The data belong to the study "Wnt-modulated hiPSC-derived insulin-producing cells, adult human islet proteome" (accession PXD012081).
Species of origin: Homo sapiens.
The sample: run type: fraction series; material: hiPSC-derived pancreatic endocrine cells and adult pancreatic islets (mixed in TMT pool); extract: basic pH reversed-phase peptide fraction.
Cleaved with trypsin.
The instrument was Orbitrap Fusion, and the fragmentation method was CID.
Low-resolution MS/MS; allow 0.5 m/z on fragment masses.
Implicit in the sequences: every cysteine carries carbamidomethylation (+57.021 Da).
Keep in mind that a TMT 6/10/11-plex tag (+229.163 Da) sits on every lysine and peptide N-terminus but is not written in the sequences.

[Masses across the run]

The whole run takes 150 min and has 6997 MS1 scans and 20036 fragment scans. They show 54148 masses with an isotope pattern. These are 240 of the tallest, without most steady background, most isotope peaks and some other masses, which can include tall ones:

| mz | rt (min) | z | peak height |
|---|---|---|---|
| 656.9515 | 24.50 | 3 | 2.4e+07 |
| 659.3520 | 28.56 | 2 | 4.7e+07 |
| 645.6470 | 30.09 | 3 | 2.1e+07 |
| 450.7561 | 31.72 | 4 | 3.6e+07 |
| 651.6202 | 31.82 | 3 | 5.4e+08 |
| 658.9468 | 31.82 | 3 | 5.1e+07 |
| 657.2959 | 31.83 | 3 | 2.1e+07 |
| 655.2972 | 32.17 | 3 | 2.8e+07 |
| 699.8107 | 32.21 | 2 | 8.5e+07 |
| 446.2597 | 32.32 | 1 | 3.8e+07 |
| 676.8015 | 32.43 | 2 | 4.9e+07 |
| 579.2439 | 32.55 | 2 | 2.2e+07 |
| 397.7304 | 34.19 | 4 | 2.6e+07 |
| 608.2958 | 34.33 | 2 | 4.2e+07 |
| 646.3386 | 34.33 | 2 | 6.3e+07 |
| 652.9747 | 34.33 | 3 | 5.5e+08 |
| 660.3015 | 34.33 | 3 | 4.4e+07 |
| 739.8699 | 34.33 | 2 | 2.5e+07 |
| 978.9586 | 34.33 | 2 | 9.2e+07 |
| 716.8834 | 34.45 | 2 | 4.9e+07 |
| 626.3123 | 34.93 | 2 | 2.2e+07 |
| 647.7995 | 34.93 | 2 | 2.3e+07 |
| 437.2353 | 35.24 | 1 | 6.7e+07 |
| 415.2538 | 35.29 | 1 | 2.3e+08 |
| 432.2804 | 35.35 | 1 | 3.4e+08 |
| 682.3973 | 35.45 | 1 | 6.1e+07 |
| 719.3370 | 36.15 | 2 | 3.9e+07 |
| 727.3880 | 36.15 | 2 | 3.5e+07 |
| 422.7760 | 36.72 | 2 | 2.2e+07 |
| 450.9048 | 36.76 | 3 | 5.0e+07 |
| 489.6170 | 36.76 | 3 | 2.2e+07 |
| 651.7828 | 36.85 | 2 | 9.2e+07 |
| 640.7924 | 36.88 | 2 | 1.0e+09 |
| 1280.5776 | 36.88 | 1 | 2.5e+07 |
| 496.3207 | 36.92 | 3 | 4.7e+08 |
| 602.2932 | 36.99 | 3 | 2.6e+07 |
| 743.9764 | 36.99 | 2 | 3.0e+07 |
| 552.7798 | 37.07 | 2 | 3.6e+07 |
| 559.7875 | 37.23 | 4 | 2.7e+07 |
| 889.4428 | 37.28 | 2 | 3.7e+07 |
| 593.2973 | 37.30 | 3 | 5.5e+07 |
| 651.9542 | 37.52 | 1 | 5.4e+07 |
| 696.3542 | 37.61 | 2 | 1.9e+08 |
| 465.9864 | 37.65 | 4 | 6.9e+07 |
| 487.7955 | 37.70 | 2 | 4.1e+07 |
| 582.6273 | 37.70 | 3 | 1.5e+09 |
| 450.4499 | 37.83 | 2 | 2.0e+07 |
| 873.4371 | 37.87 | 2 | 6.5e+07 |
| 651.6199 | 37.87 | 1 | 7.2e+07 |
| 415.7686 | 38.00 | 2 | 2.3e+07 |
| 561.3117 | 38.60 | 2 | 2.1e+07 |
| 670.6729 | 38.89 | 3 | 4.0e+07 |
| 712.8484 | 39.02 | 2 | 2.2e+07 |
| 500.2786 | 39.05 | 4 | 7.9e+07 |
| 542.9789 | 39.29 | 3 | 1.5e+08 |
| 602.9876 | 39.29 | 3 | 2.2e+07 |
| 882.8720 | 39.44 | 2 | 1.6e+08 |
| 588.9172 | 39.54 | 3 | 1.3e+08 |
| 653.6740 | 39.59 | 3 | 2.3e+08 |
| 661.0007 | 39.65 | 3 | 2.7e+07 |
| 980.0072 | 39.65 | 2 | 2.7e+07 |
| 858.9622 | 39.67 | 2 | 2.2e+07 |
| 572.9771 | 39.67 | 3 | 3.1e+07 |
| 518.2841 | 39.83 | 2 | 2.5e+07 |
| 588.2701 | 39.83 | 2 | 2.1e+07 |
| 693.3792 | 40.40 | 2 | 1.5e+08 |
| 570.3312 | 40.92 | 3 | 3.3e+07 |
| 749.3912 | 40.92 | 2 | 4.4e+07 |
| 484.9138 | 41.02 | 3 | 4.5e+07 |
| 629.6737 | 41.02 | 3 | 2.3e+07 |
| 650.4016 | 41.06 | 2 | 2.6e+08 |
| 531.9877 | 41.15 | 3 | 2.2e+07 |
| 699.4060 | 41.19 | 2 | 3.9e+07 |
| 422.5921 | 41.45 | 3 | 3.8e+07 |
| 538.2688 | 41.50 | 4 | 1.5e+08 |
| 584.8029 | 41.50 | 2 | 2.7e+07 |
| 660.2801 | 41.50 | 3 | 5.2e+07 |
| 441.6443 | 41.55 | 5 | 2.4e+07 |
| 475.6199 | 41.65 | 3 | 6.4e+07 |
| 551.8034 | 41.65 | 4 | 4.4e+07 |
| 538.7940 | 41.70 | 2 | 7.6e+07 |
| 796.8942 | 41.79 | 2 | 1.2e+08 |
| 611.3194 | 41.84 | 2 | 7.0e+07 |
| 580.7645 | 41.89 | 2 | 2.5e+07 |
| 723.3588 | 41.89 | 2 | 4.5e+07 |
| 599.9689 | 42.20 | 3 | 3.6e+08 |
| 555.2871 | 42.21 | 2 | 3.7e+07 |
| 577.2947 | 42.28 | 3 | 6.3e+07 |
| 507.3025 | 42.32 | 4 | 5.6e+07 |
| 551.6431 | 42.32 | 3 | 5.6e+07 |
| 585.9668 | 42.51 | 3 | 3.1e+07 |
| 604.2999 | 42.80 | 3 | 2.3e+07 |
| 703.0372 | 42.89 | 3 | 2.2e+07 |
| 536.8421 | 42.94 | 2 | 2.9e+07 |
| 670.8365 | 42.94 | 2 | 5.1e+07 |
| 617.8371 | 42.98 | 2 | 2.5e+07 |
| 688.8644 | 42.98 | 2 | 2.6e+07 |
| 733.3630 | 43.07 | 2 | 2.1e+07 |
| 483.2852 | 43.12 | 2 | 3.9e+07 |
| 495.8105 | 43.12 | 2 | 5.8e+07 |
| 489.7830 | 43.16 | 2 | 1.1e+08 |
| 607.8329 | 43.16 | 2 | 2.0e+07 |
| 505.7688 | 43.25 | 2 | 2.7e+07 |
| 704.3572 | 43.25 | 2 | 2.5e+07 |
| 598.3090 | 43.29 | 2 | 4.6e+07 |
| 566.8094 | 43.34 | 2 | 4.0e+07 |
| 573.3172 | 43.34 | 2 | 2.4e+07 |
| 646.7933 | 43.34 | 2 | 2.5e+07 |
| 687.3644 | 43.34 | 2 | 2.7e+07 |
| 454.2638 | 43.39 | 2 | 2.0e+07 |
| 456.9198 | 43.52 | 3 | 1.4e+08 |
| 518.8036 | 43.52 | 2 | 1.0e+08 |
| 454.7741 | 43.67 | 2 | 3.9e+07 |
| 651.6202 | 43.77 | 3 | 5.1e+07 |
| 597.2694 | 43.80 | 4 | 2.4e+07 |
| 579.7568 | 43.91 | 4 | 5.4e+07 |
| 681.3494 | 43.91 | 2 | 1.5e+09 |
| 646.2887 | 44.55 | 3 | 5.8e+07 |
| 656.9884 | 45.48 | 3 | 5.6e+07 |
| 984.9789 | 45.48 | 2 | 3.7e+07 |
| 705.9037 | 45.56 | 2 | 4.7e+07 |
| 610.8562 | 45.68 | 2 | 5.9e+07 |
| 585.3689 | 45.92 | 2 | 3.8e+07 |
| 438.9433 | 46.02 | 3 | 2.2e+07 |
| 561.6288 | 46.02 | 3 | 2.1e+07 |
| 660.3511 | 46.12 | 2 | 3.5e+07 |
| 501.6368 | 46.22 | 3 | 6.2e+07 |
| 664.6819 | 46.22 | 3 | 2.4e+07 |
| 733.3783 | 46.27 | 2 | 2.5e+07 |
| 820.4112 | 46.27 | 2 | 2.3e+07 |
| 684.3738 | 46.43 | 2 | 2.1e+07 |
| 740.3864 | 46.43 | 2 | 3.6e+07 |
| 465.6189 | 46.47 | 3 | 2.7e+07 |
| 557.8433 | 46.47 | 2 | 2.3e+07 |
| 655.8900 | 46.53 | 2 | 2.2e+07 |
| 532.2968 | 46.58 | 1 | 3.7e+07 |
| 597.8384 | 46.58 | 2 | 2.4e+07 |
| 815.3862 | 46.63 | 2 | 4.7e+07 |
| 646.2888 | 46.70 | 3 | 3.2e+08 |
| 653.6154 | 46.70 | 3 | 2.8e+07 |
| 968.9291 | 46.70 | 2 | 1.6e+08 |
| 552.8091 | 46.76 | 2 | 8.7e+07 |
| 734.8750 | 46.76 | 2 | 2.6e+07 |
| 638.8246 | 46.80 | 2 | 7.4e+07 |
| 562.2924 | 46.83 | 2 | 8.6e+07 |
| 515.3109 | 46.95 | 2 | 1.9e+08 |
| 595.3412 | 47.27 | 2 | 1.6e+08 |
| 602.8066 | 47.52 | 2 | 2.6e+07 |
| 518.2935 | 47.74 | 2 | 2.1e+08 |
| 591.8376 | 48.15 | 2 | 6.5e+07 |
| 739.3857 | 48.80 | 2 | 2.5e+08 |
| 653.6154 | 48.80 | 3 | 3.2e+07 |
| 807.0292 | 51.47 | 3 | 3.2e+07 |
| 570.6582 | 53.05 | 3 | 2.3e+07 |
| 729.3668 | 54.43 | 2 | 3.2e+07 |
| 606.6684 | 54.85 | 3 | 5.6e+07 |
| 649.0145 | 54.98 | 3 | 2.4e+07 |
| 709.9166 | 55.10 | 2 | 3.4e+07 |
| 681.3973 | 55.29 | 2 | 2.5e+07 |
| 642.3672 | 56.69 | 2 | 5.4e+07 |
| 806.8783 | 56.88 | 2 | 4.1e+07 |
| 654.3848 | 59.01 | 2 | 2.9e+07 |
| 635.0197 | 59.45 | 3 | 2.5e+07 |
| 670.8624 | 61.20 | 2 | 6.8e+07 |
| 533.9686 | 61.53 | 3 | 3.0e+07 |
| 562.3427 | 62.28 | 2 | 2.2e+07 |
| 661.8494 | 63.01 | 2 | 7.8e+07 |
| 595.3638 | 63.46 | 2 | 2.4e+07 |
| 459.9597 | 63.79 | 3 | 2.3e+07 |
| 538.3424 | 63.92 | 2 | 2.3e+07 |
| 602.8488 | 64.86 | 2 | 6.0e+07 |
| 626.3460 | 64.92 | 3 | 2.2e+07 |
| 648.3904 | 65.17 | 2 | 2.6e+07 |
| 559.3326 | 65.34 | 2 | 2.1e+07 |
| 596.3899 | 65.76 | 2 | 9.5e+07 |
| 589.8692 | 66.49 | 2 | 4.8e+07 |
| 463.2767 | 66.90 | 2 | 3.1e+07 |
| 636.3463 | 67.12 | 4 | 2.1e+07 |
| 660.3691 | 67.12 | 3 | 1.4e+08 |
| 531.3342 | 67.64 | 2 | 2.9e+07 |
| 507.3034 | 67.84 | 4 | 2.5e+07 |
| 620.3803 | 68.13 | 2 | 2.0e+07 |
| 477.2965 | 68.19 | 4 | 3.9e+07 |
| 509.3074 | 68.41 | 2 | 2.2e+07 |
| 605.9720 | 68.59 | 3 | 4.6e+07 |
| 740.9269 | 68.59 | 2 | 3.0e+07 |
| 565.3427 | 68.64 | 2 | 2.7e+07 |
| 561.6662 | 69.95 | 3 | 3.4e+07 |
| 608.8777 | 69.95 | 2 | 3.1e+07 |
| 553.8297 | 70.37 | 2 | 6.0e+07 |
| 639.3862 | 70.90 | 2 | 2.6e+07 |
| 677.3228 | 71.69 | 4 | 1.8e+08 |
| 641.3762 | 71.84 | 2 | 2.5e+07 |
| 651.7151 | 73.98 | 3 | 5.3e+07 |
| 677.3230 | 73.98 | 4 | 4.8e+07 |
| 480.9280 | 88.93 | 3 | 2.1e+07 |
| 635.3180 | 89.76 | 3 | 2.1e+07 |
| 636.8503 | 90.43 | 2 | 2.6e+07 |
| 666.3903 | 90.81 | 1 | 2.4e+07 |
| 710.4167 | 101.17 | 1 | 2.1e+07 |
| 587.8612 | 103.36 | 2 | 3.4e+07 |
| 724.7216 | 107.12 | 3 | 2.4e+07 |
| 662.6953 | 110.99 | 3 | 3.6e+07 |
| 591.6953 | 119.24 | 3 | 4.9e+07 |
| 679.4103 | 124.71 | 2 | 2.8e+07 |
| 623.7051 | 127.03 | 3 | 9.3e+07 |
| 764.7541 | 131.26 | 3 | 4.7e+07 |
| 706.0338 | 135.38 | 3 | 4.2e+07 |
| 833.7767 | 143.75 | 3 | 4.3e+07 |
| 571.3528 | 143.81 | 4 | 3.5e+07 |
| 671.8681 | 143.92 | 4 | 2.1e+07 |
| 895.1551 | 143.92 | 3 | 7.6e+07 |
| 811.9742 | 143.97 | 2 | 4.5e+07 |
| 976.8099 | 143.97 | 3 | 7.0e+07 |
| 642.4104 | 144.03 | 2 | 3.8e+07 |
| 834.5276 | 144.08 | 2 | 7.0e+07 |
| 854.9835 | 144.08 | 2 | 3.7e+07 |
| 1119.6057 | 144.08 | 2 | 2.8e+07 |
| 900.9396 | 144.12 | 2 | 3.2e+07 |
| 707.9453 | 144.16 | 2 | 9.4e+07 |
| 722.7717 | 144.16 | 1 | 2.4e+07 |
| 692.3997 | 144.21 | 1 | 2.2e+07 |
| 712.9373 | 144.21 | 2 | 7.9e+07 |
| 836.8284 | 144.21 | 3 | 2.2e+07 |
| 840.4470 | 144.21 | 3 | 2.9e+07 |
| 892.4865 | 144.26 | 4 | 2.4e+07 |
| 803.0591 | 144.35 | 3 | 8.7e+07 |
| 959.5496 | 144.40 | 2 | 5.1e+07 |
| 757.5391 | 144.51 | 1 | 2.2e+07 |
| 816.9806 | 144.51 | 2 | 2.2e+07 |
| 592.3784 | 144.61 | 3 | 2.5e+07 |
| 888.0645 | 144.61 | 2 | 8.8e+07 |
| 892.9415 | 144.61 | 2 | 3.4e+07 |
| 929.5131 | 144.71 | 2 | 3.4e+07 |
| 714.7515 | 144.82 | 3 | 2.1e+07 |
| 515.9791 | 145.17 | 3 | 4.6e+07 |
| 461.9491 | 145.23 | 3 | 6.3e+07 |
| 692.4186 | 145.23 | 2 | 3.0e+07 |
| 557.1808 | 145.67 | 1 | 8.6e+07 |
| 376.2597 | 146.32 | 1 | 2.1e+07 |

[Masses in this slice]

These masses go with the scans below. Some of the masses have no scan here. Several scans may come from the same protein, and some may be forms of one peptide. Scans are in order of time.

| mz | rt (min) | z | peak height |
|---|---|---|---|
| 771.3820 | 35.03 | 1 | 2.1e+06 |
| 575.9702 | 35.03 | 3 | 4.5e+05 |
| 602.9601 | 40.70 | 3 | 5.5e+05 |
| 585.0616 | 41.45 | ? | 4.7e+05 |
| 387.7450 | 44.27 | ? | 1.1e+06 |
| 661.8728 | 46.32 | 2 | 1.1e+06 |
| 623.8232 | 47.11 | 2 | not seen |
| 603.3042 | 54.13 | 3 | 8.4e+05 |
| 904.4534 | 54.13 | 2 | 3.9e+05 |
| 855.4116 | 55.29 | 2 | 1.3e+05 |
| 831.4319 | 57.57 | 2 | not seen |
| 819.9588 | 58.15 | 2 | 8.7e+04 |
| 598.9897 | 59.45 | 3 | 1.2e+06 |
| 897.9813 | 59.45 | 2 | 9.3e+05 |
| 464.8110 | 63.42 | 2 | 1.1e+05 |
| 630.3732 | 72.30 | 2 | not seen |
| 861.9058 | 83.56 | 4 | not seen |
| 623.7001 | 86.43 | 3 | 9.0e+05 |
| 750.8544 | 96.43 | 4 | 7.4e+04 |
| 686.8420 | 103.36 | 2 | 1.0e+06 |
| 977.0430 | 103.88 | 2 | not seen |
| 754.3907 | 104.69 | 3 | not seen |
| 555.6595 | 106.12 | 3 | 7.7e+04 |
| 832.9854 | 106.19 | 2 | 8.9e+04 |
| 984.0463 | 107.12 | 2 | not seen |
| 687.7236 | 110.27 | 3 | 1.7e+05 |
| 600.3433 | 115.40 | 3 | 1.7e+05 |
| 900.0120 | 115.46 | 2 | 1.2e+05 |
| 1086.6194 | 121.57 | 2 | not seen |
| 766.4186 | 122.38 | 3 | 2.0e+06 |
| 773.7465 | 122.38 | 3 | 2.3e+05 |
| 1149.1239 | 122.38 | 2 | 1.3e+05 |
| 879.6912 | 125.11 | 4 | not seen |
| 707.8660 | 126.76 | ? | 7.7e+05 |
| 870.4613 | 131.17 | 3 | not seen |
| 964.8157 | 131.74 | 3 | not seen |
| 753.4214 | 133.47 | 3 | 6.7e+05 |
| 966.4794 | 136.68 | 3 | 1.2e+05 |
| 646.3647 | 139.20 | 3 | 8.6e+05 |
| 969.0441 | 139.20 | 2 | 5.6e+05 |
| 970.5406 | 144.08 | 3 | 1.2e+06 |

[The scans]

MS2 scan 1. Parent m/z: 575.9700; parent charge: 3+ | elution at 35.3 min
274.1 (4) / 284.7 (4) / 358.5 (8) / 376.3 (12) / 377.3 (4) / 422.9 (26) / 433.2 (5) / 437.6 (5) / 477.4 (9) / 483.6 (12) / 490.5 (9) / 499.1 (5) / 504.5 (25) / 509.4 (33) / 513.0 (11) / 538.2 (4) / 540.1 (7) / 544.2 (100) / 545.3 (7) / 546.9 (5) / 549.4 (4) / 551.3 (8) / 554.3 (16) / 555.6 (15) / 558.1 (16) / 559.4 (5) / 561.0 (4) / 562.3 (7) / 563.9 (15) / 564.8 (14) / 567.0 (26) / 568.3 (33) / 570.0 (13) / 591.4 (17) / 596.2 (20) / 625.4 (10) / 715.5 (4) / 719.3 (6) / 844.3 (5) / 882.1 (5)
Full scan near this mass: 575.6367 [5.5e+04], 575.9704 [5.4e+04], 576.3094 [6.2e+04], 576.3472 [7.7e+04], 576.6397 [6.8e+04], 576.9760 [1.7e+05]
What each peak is:
mz,ion
376.3,y1 +K
477.4,y2 +T
591.4,y3 +N
719.3,y4 +Q
284.7,b3++ +NSH
715.5,b4 +F
844.3,b5 +E
422.9,b5++
504.5,b6++ +Y
625.4,b8++ +QN
551.3,b3-NH3
559.4,b7-H2O++
568.3,b3 or b7++
570.0,precursor-H2O+++
377.3,y1 M+1
Shortlist:
- NSHFEYQNTK: 99%

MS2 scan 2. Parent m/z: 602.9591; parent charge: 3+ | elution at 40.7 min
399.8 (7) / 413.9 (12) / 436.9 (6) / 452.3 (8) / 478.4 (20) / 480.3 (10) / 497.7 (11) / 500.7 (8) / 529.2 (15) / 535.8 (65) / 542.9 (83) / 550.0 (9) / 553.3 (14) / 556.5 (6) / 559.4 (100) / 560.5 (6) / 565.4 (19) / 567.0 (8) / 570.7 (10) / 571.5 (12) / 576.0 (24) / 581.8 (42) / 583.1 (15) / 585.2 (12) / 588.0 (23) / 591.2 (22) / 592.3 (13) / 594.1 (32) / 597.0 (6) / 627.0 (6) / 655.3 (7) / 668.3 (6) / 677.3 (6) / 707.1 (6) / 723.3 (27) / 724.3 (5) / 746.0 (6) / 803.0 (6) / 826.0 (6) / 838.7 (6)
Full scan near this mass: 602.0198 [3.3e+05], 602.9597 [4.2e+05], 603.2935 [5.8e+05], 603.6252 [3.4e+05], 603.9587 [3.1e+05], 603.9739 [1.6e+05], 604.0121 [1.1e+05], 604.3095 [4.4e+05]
What each peak is:
mz,ion
723.3,y7
571.5,y10++ +CEE
480.3,b2 +IH
413.9,b5++ +EGC
478.4,b6++ +E
542.9,b7++ +E
627.0,b9++ +PA
677.3,b10++ +T
746.0,b11++ +H
497.7,b11+++
803.0,b12++ +N
535.8,b12+++
559.4,b13+++ +A
452.3,a2
724.3,y7 M+1
Shortlist:
- IHEGCEEPATHNAL: 99%

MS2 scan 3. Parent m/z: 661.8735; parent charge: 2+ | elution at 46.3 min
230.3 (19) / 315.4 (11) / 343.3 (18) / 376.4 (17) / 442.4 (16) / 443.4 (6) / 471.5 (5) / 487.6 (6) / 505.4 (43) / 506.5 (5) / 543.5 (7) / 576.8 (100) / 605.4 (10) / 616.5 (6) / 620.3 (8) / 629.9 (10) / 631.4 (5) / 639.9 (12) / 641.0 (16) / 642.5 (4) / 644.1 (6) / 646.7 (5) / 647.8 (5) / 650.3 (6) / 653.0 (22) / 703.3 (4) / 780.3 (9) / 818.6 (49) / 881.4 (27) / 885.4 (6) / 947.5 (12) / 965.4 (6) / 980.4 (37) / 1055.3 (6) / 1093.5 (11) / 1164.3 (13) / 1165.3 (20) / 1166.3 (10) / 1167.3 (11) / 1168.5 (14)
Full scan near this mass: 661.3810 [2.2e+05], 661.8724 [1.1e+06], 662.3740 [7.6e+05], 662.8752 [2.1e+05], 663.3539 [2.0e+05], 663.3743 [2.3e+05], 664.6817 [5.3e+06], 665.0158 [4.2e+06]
What each peak is:
mz,ion
376.4,y1 +K
505.4,y2 +E
620.3,y3 +D
780.3,y4 +C
881.4,y5 +T
980.4,y6 +V
343.3,b1 +I
442.4,b2 +V
543.5,b3 +T
703.3,b4 +C
818.6,b5 +D
947.5,b6 +E
315.4,a1
653.0,precursor-H2O++
443.4,b2 M+1
506.5,y2 M+1
Shortlist:
- IVTCDEK: 99%

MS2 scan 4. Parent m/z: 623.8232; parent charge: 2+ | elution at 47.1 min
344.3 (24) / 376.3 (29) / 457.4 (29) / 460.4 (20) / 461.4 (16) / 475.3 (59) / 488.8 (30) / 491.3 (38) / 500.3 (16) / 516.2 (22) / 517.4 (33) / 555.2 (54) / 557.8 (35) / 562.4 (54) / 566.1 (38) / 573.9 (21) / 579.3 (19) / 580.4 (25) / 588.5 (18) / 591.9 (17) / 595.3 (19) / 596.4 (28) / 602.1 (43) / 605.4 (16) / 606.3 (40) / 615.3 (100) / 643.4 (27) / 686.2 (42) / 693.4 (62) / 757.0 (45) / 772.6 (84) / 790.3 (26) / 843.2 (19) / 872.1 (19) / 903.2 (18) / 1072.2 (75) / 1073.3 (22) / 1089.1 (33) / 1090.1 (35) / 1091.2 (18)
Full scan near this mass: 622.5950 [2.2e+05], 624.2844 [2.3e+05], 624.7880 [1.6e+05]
What each peak is:
mz,ion
475.3,y4
790.3,y6 +WE
344.3,b1 +N
457.4,b2 +L
643.4,b3 +W
615.3,precursor-H2O++
Shortlist:
- NLWEANDR: 99%

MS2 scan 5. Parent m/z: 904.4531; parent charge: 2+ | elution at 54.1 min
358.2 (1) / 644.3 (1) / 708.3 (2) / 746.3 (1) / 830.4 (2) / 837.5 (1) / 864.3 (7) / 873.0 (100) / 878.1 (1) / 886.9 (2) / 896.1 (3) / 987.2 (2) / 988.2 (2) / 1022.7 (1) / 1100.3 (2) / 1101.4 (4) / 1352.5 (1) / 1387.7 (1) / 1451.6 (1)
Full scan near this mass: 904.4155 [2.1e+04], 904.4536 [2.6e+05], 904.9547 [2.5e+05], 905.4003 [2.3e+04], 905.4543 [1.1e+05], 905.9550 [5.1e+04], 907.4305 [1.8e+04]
What each peak is: none
Shortlist:
- QVCEQLISGQM(ox)NR: 90%

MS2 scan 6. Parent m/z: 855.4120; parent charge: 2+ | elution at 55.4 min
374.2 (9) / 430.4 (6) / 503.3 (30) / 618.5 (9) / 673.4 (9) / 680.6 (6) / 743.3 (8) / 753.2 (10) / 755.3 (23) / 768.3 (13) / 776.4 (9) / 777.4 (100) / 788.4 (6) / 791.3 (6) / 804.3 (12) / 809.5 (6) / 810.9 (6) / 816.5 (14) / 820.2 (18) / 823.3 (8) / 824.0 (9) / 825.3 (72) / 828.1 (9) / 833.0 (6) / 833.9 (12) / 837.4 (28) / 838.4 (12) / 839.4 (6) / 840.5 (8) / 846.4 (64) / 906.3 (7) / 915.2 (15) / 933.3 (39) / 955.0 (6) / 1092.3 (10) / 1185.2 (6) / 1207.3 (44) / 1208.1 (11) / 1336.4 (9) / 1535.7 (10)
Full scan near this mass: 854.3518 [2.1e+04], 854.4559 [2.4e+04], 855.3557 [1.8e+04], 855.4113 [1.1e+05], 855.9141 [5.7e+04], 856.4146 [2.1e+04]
What each peak is: none
Shortlist: unassigned

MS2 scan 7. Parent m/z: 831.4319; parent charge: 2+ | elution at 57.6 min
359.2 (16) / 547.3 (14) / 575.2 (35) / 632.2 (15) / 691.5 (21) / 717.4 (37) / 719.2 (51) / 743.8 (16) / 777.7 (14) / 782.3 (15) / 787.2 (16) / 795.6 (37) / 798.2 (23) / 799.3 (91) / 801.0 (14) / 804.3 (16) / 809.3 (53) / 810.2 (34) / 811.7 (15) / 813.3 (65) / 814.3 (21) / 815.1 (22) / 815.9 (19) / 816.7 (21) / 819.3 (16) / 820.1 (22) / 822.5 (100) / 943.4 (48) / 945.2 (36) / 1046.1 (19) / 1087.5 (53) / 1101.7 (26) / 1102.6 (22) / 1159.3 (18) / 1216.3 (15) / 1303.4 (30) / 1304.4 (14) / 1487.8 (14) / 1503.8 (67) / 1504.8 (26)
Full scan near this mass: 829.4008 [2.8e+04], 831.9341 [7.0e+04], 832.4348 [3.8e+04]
What each peak is:
mz,ion
717.4,y6
943.4,y8 +PE
1087.5,y10 +GS
1216.3,y11 +E
1303.4,y12 +S
359.2,b1 +E
575.2,b3 +SE
632.2,b4 +G
719.2,b5 +S
945.2,b7 +PE
1046.1,b8 +T
1159.3,b9 +L
1487.8,b12 +TNL
798.2,b6-H2O
547.3,a3
822.5,precursor-H2O++
1304.4,y12 M+1
Shortlist:
- ESEGSPETLTNLR: 99%

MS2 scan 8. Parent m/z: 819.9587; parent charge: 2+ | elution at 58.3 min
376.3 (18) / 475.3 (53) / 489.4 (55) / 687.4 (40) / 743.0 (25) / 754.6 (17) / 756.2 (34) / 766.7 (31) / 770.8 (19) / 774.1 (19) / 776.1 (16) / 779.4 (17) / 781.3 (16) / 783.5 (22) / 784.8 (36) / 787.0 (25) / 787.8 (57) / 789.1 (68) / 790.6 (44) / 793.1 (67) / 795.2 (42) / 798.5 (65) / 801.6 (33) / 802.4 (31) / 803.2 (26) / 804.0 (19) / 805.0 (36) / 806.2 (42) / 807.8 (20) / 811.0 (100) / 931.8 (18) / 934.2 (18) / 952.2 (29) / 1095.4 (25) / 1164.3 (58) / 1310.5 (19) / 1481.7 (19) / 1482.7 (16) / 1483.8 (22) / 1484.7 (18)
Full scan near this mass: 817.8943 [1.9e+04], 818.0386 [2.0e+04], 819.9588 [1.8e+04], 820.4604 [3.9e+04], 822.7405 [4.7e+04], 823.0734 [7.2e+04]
What each peak is:
mz,ion
376.3,y1 +K
475.3,y2 +V
687.4,y4 +PD
1095.4,y8
1310.5,y10 +SQ
789.1,b6
952.2,b7 +Y
1164.3,b9 +PD
934.2,b7-H2O
811.0,precursor-H2O++
Shortlist:
- VSQASSYPDVK: 99%

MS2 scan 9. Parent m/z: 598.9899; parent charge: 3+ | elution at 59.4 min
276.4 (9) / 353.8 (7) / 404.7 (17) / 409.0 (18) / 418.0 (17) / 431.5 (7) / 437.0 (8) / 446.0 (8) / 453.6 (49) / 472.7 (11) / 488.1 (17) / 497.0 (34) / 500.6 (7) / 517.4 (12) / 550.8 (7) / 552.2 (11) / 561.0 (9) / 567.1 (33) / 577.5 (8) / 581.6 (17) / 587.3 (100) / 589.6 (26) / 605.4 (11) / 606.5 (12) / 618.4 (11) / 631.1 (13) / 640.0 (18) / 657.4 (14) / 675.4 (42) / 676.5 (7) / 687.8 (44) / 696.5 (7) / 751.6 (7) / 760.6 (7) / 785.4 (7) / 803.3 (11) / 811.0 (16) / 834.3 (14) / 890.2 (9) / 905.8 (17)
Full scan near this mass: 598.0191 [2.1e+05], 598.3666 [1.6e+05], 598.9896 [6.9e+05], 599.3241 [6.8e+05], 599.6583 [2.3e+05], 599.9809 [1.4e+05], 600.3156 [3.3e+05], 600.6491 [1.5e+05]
What each peak is:
mz,ion
276.4,y2 +TR
517.4,y4 +LQ
618.4,y5 +T
675.4,y6 +G
803.3,y7 +Q
446.0,y8++ +S
605.4,b3 +FVE
353.8,b4++ +T
418.0,b5++ +Q
453.6,b6++ +A
497.0,b7++ +S
561.0,b8++ +Q
589.6,b9++ +G
640.0,b10++ +T
696.5,b11++ +L
760.6,b12++ +Q
811.0,b13++ +T
657.4,y6-H2O
437.0,y8-H2O++
631.1,b10-H2O++
751.6,b12-H2O++
577.5,a3
676.5,y6 M+1
Shortlist:
- FVETQASQGTLQTR: 99%

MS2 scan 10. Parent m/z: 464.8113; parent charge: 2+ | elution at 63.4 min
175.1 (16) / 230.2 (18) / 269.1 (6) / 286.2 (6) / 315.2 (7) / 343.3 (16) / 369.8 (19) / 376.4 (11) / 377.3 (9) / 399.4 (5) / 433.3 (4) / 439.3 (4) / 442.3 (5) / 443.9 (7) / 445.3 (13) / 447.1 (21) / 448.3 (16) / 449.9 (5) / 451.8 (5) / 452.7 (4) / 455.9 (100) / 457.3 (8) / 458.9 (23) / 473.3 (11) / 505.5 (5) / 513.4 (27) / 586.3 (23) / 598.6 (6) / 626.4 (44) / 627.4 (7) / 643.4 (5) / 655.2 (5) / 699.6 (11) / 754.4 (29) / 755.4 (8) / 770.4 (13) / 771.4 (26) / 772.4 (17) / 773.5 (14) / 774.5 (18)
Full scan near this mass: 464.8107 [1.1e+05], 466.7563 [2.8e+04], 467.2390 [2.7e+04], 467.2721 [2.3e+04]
What each peak is:
mz,ion
175.1,y1 +R
473.3,y5
586.3,y6 +L
343.3,b1 +L
513.4,b3 +LG
626.4,b4 +I
754.4,b6 +AG
286.2,y3-NH3
439.3,b2-NH3
315.2,a1
455.9,precursor-H2O++
627.4,b4 M+1
755.4,b6 M+1
Shortlist:
- LLGIAGR: 60%
- LLGLAGR: 10%

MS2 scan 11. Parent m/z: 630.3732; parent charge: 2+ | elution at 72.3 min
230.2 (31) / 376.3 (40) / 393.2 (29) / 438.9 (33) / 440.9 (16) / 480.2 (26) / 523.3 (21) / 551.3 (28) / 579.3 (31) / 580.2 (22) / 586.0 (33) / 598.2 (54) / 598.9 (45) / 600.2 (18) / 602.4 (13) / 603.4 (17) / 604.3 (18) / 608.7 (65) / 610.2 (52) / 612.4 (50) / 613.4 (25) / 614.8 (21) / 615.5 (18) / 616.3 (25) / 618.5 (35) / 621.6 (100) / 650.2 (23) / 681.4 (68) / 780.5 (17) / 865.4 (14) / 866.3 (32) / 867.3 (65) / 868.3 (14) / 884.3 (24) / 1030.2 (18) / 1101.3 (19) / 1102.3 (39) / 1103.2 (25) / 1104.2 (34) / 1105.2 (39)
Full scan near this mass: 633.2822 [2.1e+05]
What each peak is:
mz,ion
376.3,y1 +K
523.3,y2 +F
610.2,y3 +S
681.4,y4 +A
780.5,y5 +V
867.3,y6 +S
393.2,b1 +Y
480.2,b2 +S
579.3,b3 +V
650.2,b4 +A
884.3,b6 +SF
551.3,a3
621.6,precursor-H2O++
868.3,y6 M+1
Shortlist:
- YSVASFK: 99%

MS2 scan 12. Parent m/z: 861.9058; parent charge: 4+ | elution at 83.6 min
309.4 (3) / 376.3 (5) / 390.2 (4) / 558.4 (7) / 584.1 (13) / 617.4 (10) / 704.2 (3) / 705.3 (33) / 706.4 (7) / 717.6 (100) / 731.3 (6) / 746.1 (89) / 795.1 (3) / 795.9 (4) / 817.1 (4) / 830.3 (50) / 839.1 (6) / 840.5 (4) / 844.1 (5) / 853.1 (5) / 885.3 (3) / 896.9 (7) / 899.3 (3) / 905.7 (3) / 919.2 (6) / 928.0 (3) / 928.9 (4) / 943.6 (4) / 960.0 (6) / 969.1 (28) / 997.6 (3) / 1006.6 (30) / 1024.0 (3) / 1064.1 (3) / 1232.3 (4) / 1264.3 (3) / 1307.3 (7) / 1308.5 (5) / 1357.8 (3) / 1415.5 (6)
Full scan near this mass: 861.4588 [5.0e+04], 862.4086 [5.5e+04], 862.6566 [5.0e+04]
What each peak is:
mz,ion
376.3,y1 +K
617.4,y4 +P(ox)GA
309.4,y4++
731.3,y6 +GG
584.1,y11++
717.6,y14++ +PP(ox)G
746.1,y15++ +G
839.1,y17++ +SV
390.2,b1 +C
558.4,b3 +PA
705.3,b4 +F
1006.6,b16++
1357.8,b24++
969.1,b15-H2O++
997.6,b16-H2O++
706.4,b4 M+1
Shortlist:
- CPAFPNSCTCTQDSVGPP(ox)GPP(ox)GPAGGP(ox)GAK: 60%

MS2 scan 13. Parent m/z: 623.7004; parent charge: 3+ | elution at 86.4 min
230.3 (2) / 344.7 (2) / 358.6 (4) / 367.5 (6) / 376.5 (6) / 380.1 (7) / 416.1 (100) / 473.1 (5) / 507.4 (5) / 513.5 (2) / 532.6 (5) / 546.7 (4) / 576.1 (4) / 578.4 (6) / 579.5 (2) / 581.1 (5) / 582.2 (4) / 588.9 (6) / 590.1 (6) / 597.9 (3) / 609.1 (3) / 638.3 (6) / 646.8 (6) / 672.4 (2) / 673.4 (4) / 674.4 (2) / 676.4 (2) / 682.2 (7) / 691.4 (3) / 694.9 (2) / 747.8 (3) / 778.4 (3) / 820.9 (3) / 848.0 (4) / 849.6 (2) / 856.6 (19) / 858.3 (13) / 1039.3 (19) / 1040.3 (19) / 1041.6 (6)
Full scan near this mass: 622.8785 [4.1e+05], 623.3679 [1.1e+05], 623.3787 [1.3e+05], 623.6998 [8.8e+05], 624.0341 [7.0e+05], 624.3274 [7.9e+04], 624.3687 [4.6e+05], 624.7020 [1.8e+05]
What each peak is:
mz,ion
376.5,y1 +K
507.4,y2 +M
578.4,y3 +A
691.4,y4 +L
778.4,y5 +S
416.1,b3++ +KQN(deam)
473.1,b4++ +N
682.2,b8++
747.8,b9++ +M
579.5,y3 M+1
Shortlist:
- KQN(deam)NFSLAMK: 75%
- KQNN(deam)FSLAMK: 10%
- KQ(deam)NNFSLAMK: 10%

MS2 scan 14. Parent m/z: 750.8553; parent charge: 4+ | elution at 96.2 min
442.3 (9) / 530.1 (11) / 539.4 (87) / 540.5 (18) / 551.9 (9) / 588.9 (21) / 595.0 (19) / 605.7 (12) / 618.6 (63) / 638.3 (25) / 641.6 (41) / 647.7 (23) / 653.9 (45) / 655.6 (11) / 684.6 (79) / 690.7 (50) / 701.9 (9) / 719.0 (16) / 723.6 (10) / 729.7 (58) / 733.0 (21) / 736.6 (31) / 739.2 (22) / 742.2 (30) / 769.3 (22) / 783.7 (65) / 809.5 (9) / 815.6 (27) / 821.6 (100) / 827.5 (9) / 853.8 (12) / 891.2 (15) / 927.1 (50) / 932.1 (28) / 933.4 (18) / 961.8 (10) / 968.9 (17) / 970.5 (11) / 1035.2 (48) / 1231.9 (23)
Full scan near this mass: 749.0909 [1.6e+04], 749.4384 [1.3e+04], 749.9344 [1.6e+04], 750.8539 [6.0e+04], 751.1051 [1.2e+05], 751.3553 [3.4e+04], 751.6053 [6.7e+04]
What each peak is:
mz,ion
442.3,y4
539.4,y5 +P
769.3,y7 +DD
932.1,y8 +Y
655.6,b10++
783.7,b13++ +SGI
827.5,b14++ +S
891.2,b15++ +Q
927.1,b16++ +A
970.5,b17++ +S
1035.2,b18++ +E
1231.9,b21++ +YDD
821.6,b21+++
853.8,b22+++ +P
551.9,b14+++ or b4
653.9,y18+++ or y6
540.5,y5 M+1
Shortlist:
- AHGGPNFMMHSGISQASEYDDPPGLR: 90%

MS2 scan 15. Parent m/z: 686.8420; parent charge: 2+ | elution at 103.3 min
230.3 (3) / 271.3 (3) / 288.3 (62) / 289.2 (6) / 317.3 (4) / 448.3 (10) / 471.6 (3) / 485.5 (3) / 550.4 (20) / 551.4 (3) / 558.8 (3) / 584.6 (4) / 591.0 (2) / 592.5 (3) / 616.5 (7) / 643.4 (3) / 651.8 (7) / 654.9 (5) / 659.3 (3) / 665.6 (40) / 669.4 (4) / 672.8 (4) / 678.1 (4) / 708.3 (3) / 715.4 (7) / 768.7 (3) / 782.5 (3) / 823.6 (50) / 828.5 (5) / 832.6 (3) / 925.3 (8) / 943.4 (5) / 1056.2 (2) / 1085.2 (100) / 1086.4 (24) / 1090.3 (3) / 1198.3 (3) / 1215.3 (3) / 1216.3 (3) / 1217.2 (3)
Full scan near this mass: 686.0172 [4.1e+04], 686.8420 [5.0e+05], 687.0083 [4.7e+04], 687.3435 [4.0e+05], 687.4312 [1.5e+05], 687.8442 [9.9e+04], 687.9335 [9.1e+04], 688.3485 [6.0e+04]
What each peak is:
mz,ion
288.3,y2 +IR
550.4,y4 +FD
665.6,y5 +D
828.5,y6 +Y
317.3,b1 +S
448.3,b2 +M
708.3,b4 +PY
823.6,b5 +D
271.3,y2-NH3
678.1,precursor-H2O++
551.4,y4 M+1
Shortlist:
- SMPYDFDIR: 99%

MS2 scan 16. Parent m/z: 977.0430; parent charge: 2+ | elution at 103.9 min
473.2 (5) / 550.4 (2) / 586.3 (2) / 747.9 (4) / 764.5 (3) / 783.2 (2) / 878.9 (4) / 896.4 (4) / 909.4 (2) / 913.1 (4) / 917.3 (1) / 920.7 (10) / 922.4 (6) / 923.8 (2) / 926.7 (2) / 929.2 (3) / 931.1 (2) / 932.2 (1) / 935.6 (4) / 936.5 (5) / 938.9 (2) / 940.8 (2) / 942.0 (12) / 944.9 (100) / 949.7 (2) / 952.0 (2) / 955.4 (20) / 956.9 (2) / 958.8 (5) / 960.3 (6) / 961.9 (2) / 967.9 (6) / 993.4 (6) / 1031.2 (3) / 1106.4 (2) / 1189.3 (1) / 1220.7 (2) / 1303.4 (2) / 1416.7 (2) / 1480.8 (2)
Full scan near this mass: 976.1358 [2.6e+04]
What each peak is:
mz,ion
550.4,y3 +SSK
764.5,y5 +TL
922.4,y7 +GT
993.4,y8 +A
1106.4,y9 +I
1220.7,y10 +N
473.2,b2 +QD
586.3,b3 +L
960.3,b6 +M(ox)NI
1031.2,b7 +A
942.0,b6-H2O
967.9,precursor-H2O++
Shortlist:
- QDLM(ox)NIAGTTLSSK: 99%

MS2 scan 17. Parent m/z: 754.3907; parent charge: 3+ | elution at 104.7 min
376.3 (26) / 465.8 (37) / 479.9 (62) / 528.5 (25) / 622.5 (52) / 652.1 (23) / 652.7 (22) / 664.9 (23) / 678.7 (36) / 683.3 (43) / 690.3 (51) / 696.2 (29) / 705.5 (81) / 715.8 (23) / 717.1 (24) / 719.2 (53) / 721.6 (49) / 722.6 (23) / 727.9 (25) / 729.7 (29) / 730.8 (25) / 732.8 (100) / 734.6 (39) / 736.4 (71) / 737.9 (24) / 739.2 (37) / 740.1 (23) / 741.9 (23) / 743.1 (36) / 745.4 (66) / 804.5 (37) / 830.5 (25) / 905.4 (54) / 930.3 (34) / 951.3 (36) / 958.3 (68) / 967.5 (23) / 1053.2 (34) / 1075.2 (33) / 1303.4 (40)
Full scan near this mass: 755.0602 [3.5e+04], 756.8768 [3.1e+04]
What each peak is:
mz,ion
717.1,y6
804.5,y7 +S
905.4,y8 +T
1303.4,y12
652.1,y12++
958.3,b6
479.9,b6++
528.5,b7++ +P
622.5,b9++ +MG
678.7,b10++ +I
729.7,b11++ +T
Shortlist:
- ARDCLIPMGITSENVAER: 90%

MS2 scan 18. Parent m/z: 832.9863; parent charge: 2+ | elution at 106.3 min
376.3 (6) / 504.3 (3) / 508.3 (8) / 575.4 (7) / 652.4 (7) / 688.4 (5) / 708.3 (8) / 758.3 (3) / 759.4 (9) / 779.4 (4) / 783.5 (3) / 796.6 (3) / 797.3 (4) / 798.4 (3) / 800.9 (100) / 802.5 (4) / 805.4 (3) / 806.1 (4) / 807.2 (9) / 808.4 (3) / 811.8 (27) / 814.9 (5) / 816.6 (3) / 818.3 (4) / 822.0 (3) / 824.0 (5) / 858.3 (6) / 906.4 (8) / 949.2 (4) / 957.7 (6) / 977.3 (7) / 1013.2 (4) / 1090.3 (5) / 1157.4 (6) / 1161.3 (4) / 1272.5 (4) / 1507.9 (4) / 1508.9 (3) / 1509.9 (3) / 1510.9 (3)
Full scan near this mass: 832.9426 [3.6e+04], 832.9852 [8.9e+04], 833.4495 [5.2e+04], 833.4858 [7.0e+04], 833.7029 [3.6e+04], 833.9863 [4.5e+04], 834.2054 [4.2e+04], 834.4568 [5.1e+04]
What each peak is:
mz,ion
376.3,y1 +K
504.3,y2 +Q
575.4,y3 +A
688.4,y4 +I
759.4,y5 +A
858.3,y6 +V
957.7,y7 +V
508.3,b2 +YD
708.3,b4 +AE
807.2,b5 +V
906.4,b6 +V
977.3,b7 +A
824.0,precursor-H2O++
Shortlist:
- YDAEVVAIAQK: 99%

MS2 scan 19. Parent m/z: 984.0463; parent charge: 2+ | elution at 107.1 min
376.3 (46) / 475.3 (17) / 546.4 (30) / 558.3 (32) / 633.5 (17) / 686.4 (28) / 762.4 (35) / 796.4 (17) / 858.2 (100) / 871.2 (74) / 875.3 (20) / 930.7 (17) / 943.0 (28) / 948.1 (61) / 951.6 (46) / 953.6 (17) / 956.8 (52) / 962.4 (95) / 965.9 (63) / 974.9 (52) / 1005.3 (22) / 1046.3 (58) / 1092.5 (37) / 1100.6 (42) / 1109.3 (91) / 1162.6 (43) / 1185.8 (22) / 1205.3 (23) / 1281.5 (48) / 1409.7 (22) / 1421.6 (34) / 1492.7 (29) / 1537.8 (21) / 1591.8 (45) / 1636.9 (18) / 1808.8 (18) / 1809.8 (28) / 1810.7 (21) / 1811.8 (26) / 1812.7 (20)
What each peak is:
mz,ion
376.3,y1 +K
475.3,y2 +V
546.4,y3 +A
762.4,y5 +SE
875.3,y6 +L
962.4,y7 +S
1281.5,y10 +GDF
1409.7,y11 +Q
1537.8,y12 +Q
1636.9,y13 +V
558.3,b3 +TVQ
686.4,b4 +Q
858.2,b6 +GD
1005.3,b7 +F
1092.5,b8 +S
1421.6,b11 +LSE
1492.7,b12 +A
1591.8,b13 +V
974.9,precursor-H2O++
Shortlist:
- TVQQGDFSLSEAVK: 99%

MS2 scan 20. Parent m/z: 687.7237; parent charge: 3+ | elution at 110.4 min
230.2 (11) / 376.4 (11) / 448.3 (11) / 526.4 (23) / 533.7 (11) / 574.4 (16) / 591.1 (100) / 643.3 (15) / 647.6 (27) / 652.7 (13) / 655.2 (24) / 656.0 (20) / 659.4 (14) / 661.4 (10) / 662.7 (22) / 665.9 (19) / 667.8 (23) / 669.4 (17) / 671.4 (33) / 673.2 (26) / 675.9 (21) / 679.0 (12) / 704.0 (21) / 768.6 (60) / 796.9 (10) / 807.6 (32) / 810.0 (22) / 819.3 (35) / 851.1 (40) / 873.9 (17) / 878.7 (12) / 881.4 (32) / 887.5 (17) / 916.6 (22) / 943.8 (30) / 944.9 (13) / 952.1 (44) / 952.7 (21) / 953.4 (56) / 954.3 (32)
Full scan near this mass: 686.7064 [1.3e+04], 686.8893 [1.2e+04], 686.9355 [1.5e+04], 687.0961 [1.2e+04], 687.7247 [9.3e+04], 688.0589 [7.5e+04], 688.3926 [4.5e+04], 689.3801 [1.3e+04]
What each peak is:
mz,ion
526.4,y4
655.2,y5 +E
881.4,y7 +IL
807.6,y11++
851.1,y12++ +S
448.3,b2 +MS
591.1,b6++
647.6,b7++ +I
704.0,b8++ +L
768.6,b9++ +E
819.3,b10++ +T
887.5,b11++ +H
943.8,b12++ +L
810.0,b10-H2O++
878.7,b11-H2O++
Shortlist:
- MSPYKDILETHLR: 99%

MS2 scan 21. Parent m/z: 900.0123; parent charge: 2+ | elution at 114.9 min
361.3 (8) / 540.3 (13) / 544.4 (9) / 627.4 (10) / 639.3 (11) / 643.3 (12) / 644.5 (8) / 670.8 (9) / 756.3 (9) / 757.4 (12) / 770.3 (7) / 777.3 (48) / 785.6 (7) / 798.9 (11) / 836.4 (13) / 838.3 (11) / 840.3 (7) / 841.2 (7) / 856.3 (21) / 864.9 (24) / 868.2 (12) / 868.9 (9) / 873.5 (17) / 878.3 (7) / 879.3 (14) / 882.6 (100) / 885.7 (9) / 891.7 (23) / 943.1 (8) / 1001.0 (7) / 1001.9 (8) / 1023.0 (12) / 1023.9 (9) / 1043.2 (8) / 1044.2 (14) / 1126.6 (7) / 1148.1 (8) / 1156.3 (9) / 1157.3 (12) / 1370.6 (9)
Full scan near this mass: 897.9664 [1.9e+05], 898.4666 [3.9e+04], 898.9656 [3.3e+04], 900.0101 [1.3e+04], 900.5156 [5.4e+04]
What each peak is:
mz,ion
770.3,y4
544.4,b3 +TVN
643.3,b4 +V
756.3,b5 +I
840.3,b6-NH3
Shortlist:
- TVNVITTACFSK: 90%

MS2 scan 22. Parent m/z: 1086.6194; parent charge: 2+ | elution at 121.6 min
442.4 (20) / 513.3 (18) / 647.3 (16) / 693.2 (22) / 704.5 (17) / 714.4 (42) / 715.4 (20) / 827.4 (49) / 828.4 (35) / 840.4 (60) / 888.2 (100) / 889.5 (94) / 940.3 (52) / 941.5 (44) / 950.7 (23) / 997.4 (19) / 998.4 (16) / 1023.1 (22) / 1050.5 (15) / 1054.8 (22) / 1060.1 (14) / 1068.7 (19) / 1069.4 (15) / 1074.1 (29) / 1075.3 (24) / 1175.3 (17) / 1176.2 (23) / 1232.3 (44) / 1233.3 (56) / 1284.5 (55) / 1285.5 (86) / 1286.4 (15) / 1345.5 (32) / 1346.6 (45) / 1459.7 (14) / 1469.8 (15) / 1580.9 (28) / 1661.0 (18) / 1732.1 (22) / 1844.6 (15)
What each peak is:
mz,ion
647.3,y4
704.5,y5 +G
888.2,y7 +PS
1074.1,y9 +GE
1175.3,y10 +T
1232.3,y11 +G
1345.5,y12 +L
442.4,b2 +VI
513.3,b3 +A
714.4,b5 +SN
827.4,b6 +I
940.3,b7 +L
997.4,b8 +G
1284.5,b11 +TGE
715.4,b5 M+1
1075.3,y9 M+1
Shortlist:
- VIASNILGTGEPSGPSSK: 99%

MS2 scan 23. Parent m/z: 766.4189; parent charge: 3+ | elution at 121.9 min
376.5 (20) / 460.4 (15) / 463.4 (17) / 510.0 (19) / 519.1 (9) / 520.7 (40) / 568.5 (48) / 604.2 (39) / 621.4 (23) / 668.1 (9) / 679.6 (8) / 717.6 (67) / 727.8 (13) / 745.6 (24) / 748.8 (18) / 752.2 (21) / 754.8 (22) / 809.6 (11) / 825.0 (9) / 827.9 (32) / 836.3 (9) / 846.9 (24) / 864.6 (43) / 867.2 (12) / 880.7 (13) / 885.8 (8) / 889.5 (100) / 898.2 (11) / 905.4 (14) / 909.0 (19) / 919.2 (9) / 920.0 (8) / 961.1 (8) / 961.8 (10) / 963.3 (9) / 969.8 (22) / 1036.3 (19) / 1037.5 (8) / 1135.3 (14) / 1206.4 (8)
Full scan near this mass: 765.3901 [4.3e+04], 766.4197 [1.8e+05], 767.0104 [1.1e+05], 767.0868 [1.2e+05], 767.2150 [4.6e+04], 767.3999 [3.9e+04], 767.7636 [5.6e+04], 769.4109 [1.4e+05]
What each peak is:
mz,ion
376.5,y1 +K
463.4,y2 +S
520.7,y3 +G
621.4,y4 +T
864.6,y6 +DQ
568.5,b8++
604.2,b9++ +A
668.1,b10++ +Q
717.6,b11++ +V
889.5,b14++ +DQT
880.7,b14-H2O++
909.0,b15-H2O++
961.8,b16++ or y16-H2O++
Shortlist:
- QSYDISIVAQVDQTGSK: 99%

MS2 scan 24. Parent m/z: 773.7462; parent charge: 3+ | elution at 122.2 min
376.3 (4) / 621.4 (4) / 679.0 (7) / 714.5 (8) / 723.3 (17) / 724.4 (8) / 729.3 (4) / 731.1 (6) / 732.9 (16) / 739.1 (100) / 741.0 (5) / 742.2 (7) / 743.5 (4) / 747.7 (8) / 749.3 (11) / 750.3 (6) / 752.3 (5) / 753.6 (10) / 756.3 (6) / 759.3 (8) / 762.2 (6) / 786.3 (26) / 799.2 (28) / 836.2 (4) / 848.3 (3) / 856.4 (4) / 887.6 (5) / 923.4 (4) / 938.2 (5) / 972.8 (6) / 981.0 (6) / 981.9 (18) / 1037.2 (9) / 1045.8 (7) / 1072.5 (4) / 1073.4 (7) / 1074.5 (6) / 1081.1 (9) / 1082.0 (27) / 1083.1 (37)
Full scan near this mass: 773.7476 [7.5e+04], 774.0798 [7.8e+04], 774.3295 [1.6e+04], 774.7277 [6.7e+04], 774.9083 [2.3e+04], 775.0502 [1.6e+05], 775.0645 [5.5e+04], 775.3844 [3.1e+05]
What each peak is:
mz,ion
376.3,y1 +K
621.4,y4 +TGS
749.3,y5 +Q
799.2,y13++
856.4,y14++ +D
938.2,y15++ +Y
981.9,y16++ +S
723.3,b4
836.2,b5 +I
923.4,b6 +S
786.3,b12++
724.4,b4 M+1
750.3,y5 M+1
Shortlist:
- QSYDISIVAQVDQTGSK plus a sodium ion in place of a proton (+21.982 Da), site not determined: 90%

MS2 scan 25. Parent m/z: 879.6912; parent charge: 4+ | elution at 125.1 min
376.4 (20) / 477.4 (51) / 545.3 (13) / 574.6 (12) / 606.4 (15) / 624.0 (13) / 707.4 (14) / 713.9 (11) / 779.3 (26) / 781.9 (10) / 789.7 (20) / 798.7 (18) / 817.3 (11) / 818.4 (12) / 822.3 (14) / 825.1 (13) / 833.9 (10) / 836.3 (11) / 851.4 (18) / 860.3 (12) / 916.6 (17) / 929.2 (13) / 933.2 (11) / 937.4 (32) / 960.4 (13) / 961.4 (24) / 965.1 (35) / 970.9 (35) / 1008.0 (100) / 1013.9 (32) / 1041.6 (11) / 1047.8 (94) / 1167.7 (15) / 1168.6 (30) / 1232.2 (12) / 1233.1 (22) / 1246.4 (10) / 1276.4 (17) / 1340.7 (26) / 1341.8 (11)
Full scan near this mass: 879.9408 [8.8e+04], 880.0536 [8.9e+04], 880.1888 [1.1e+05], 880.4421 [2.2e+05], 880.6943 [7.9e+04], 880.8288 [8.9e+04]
What each peak is:
mz,ion
376.4,y1 +K
477.4,y2 +T
606.4,y3 +E
707.4,y4 +T
798.7,y10++
545.3,b3 +SDL
624.0,b10++
817.3,b13++ +EEE
961.4,b16++ +SEA
1233.1,b19++ +GKE
1340.7,b21++ +SE
818.4,y5-H2O
933.2,y13-H2O++
916.6,b15-H2O++
1276.4,b20++ or y19-H2O++
Shortlist:
- SDLPAFSAEVEEESEAGKESEETETK: 99%

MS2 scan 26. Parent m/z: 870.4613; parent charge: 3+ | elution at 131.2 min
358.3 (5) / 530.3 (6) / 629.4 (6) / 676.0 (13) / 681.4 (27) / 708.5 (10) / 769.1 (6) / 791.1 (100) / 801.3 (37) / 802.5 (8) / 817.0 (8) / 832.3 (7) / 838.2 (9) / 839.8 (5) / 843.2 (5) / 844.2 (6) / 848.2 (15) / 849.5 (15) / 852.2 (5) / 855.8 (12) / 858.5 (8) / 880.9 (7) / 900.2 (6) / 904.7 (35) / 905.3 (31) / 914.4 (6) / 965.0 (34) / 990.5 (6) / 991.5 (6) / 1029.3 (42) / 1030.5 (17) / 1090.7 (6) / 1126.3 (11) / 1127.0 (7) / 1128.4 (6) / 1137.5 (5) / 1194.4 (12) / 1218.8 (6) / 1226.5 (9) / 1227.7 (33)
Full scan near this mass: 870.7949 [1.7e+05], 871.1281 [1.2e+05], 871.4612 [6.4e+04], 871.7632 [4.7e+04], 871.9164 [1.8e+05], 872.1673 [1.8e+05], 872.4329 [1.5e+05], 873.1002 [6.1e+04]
What each peak is:
mz,ion
681.4,y4
1194.4,y9
676.0,y10++ +R
791.1,y12++ +TE
848.2,y13++ +N(deam)
904.7,y14++ +I
1126.3,y19++
530.3,b3 +QAT
629.4,b4 +V
801.3,b6 +GD
914.4,b7 +I
1029.3,b8 +N(deam)
708.5,b11++ +TER
965.0,b16++
802.5,b6 M+1
Shortlist:
- QATVGDIN(deam)TERPGMLDFTGK: 98%

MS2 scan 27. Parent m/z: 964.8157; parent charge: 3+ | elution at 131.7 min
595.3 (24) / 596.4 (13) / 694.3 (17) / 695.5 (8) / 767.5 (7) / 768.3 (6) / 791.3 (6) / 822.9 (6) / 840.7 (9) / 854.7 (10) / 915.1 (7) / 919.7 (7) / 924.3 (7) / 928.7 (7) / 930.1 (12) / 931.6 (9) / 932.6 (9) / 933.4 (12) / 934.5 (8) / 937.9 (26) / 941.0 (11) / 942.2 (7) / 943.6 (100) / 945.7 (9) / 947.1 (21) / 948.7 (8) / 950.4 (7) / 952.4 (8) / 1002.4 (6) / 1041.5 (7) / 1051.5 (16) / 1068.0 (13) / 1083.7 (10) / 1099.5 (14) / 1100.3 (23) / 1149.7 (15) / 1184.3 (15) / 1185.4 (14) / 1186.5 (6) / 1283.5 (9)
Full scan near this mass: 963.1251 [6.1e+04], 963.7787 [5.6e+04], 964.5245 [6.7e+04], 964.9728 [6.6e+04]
What each peak is:
mz,ion
767.5,y11++
1002.4,y15++
1051.5,y16++ +P
1099.5,y17++ +P
595.3,b3 +SYD
694.3,b4 +V
791.3,b5 +P
854.7,b13++
822.9,y12-H2O++
596.4,b3 M+1
695.5,b4 M+1
Shortlist:
- SYDVPPPPM(ox)EPDHPFYSNISK with an M+1 precursor: 30%

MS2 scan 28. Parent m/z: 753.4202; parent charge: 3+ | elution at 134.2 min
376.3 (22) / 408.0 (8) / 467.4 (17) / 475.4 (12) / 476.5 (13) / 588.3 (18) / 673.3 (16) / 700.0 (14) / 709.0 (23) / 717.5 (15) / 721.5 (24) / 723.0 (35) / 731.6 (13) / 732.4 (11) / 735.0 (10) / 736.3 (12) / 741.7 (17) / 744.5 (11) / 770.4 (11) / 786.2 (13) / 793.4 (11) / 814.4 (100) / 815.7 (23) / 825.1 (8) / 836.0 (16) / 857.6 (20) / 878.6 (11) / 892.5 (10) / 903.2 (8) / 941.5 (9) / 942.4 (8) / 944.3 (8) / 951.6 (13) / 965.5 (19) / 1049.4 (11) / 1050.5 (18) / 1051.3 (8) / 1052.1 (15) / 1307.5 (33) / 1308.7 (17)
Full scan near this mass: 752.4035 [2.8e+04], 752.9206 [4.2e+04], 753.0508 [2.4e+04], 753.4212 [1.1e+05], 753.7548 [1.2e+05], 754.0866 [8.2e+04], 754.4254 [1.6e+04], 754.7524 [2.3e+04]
What each peak is:
mz,ion
376.3,y1 +K
475.4,y2 +V
588.3,y3 +L
717.5,y4 +E
814.4,y5 +P
408.0,y5++
951.6,y6 +H
476.5,y6++
793.4,y12++
965.5,y16++
673.3,b5
786.2,b6 +I
857.6,b7 +A
944.3,b8 +S
1307.5,b11 +TFD
723.0,b12++ +H
836.0,b14++ +PE
892.5,b15++ +L
Shortlist:
- VTGGEIASTFDHPELVK: 99%

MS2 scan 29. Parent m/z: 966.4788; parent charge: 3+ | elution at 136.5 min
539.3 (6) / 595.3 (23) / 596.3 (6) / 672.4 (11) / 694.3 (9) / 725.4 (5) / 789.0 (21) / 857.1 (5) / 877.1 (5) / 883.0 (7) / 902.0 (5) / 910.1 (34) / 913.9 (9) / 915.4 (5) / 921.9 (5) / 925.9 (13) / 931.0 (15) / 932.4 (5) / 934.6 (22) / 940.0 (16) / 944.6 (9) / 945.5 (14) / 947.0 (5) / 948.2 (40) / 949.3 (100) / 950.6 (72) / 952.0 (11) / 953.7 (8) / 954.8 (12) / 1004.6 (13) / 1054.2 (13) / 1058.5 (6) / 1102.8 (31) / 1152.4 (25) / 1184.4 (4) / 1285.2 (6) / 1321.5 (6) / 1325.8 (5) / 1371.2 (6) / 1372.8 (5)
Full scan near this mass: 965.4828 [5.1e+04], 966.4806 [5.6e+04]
What each peak is: none
Shortlist: no reliable match

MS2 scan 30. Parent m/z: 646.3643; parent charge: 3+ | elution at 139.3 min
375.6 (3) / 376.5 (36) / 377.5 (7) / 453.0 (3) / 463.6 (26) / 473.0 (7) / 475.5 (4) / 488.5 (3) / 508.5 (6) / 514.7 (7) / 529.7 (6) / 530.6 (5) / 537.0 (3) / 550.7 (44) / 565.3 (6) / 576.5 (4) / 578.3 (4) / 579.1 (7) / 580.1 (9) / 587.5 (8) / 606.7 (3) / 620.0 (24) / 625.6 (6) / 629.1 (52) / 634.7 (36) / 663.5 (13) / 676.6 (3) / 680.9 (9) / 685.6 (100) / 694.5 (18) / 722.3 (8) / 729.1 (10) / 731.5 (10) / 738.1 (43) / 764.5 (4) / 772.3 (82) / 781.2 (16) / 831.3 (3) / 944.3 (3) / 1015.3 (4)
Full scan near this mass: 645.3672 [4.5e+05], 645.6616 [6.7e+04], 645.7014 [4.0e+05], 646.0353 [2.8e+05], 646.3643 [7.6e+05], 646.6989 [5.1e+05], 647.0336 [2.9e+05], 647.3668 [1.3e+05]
What each peak is:
mz,ion
376.5,y1 +K
463.6,y2 +S
550.7,y3 +S
663.5,y4 +L
764.5,y5 +T
676.6,y11++
508.5,b7++
537.0,b8++ +G
587.5,b9++ +T
694.5,b11++ +TL
738.1,b12++ +S
629.1,b10-H2O++
685.6,b11-H2O++
729.1,b12-H2O++
377.5,y1 M+1
Shortlist:
- QDLMNIAGTTLSSK: 99%

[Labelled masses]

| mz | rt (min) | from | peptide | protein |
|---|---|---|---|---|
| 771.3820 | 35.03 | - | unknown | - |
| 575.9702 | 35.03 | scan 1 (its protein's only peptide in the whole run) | NSHFEYQNTK | ADAMTS3 (rests on one peptide) |
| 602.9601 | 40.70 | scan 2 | IHEGCEEPATHNAL | CLTC |
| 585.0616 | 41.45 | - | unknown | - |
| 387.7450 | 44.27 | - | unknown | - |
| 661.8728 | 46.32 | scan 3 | IVTCDEK | SETMAR |
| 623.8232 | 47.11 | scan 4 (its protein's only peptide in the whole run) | NLWEANDR | APOBEC3C (rests on one peptide) |
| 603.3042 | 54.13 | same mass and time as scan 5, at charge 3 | QVCEQLISGQM(ox)NR | COL12A1 |
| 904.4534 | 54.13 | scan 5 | QVCEQLISGQM(ox)NR | COL12A1 |
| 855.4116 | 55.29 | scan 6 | unknown | - |
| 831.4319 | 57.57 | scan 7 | ESEGSPETLTNLR | HACD3 |
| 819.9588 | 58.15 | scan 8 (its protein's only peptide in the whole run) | VSQASSYPDVK | TANC2 (rests on one peptide) |
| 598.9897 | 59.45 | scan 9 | FVETQASQGTLQTR | PRKDC |
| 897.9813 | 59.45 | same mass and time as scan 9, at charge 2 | FVETQASQGTLQTR | PRKDC |
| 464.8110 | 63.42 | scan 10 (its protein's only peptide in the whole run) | LLGIAGR (uncertain) | ABCA2 (or a close relative), if the peptide is right (rests on one peptide) |
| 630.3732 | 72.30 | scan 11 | YSVASFK | MYORG |
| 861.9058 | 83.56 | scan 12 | CPAFPNSCTCTQDSVGPP(ox)GPP(ox)GPAGGP(ox)GAK (uncertain) | COL12A1, if the peptide is right |
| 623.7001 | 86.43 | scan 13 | KQN(deam)NFSLAMK (site uncertain) | PRKDC |
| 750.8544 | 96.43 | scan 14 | AHGGPNFMMHSGISQASEYDDPPGLR | CNOT1 |
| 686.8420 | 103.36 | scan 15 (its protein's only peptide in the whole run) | SMPYDFDIR | SULF1 (rests on one peptide) |
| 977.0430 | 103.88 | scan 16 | QDLM(ox)NIAGTTLSSK | CCT2 |
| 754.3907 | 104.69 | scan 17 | ARDCLIPMGITSENVAER | ACAA1 |
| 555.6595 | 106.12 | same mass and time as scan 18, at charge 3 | YDAEVVAIAQK | MYORG |
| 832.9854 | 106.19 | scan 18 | YDAEVVAIAQK | MYORG |
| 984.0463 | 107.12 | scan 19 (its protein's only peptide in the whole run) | TVQQGDFSLSEAVK | THNSL2 (rests on one peptide) |
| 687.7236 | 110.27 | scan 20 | MSPYKDILETHLR | PRKDC |
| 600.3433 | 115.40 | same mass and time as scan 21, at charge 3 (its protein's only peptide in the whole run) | TVNVITTACFSK | SDAD1 (rests on one peptide) |
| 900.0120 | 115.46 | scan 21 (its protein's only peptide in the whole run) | TVNVITTACFSK | SDAD1 (rests on one peptide) |
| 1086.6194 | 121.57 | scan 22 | VIASNILGTGEPSGPSSK | CNTN2 |
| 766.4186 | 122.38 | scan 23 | QSYDISIVAQVDQTGSK | CARM1 |
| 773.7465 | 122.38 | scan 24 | QSYDISIVAQVDQTGSK, carrying a sodium ion in place of a proton (+21.982 Da) at an undetermined site | CARM1 |
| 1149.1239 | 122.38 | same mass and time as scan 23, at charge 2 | QSYDISIVAQVDQTGSK | CARM1 |
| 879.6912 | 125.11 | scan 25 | SDLPAFSAEVEEESEAGKESEETETK | ZNF292 |
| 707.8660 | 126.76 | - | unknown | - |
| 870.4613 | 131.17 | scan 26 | QATVGDIN(deam)TERPGMLDFTGK | DBI |
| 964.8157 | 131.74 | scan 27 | SYDVPPPPM(ox)EPDHPFYSNISK with an M+1 precursor (only a guess) | PGAM1 (or a close relative), if the peptide is right |
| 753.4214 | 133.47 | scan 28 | VTGGEIASTFDHPELVK | CCT2 |
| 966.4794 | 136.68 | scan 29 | unknown | - |
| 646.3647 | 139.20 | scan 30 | QDLMNIAGTTLSSK | CCT2 |
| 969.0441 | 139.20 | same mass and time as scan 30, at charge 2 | QDLMNIAGTTLSSK | CCT2 |
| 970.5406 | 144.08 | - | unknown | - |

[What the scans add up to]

- Scans 9, 13 and 20: 3 peptides of DNA-dependent protein kinase catalytic subunit (PRKDC, P78527). These scans cover residues 1408-1420, 2606-2619 and 3248-3257 of its 4128 residues.
- Scans 11 and 18: 2 peptides of Myogenesis-regulating glycosidase (MYORG, Q6NSJ0). These scans cover residues 455-461 and 596-606 of its 714 residues.
- Scans 16, 28 and 30: 2 peptides of T-complex protein 1 subunit beta (CCT2, P78371). These scans cover residues 157-170 and 326-342 of its 535 residues.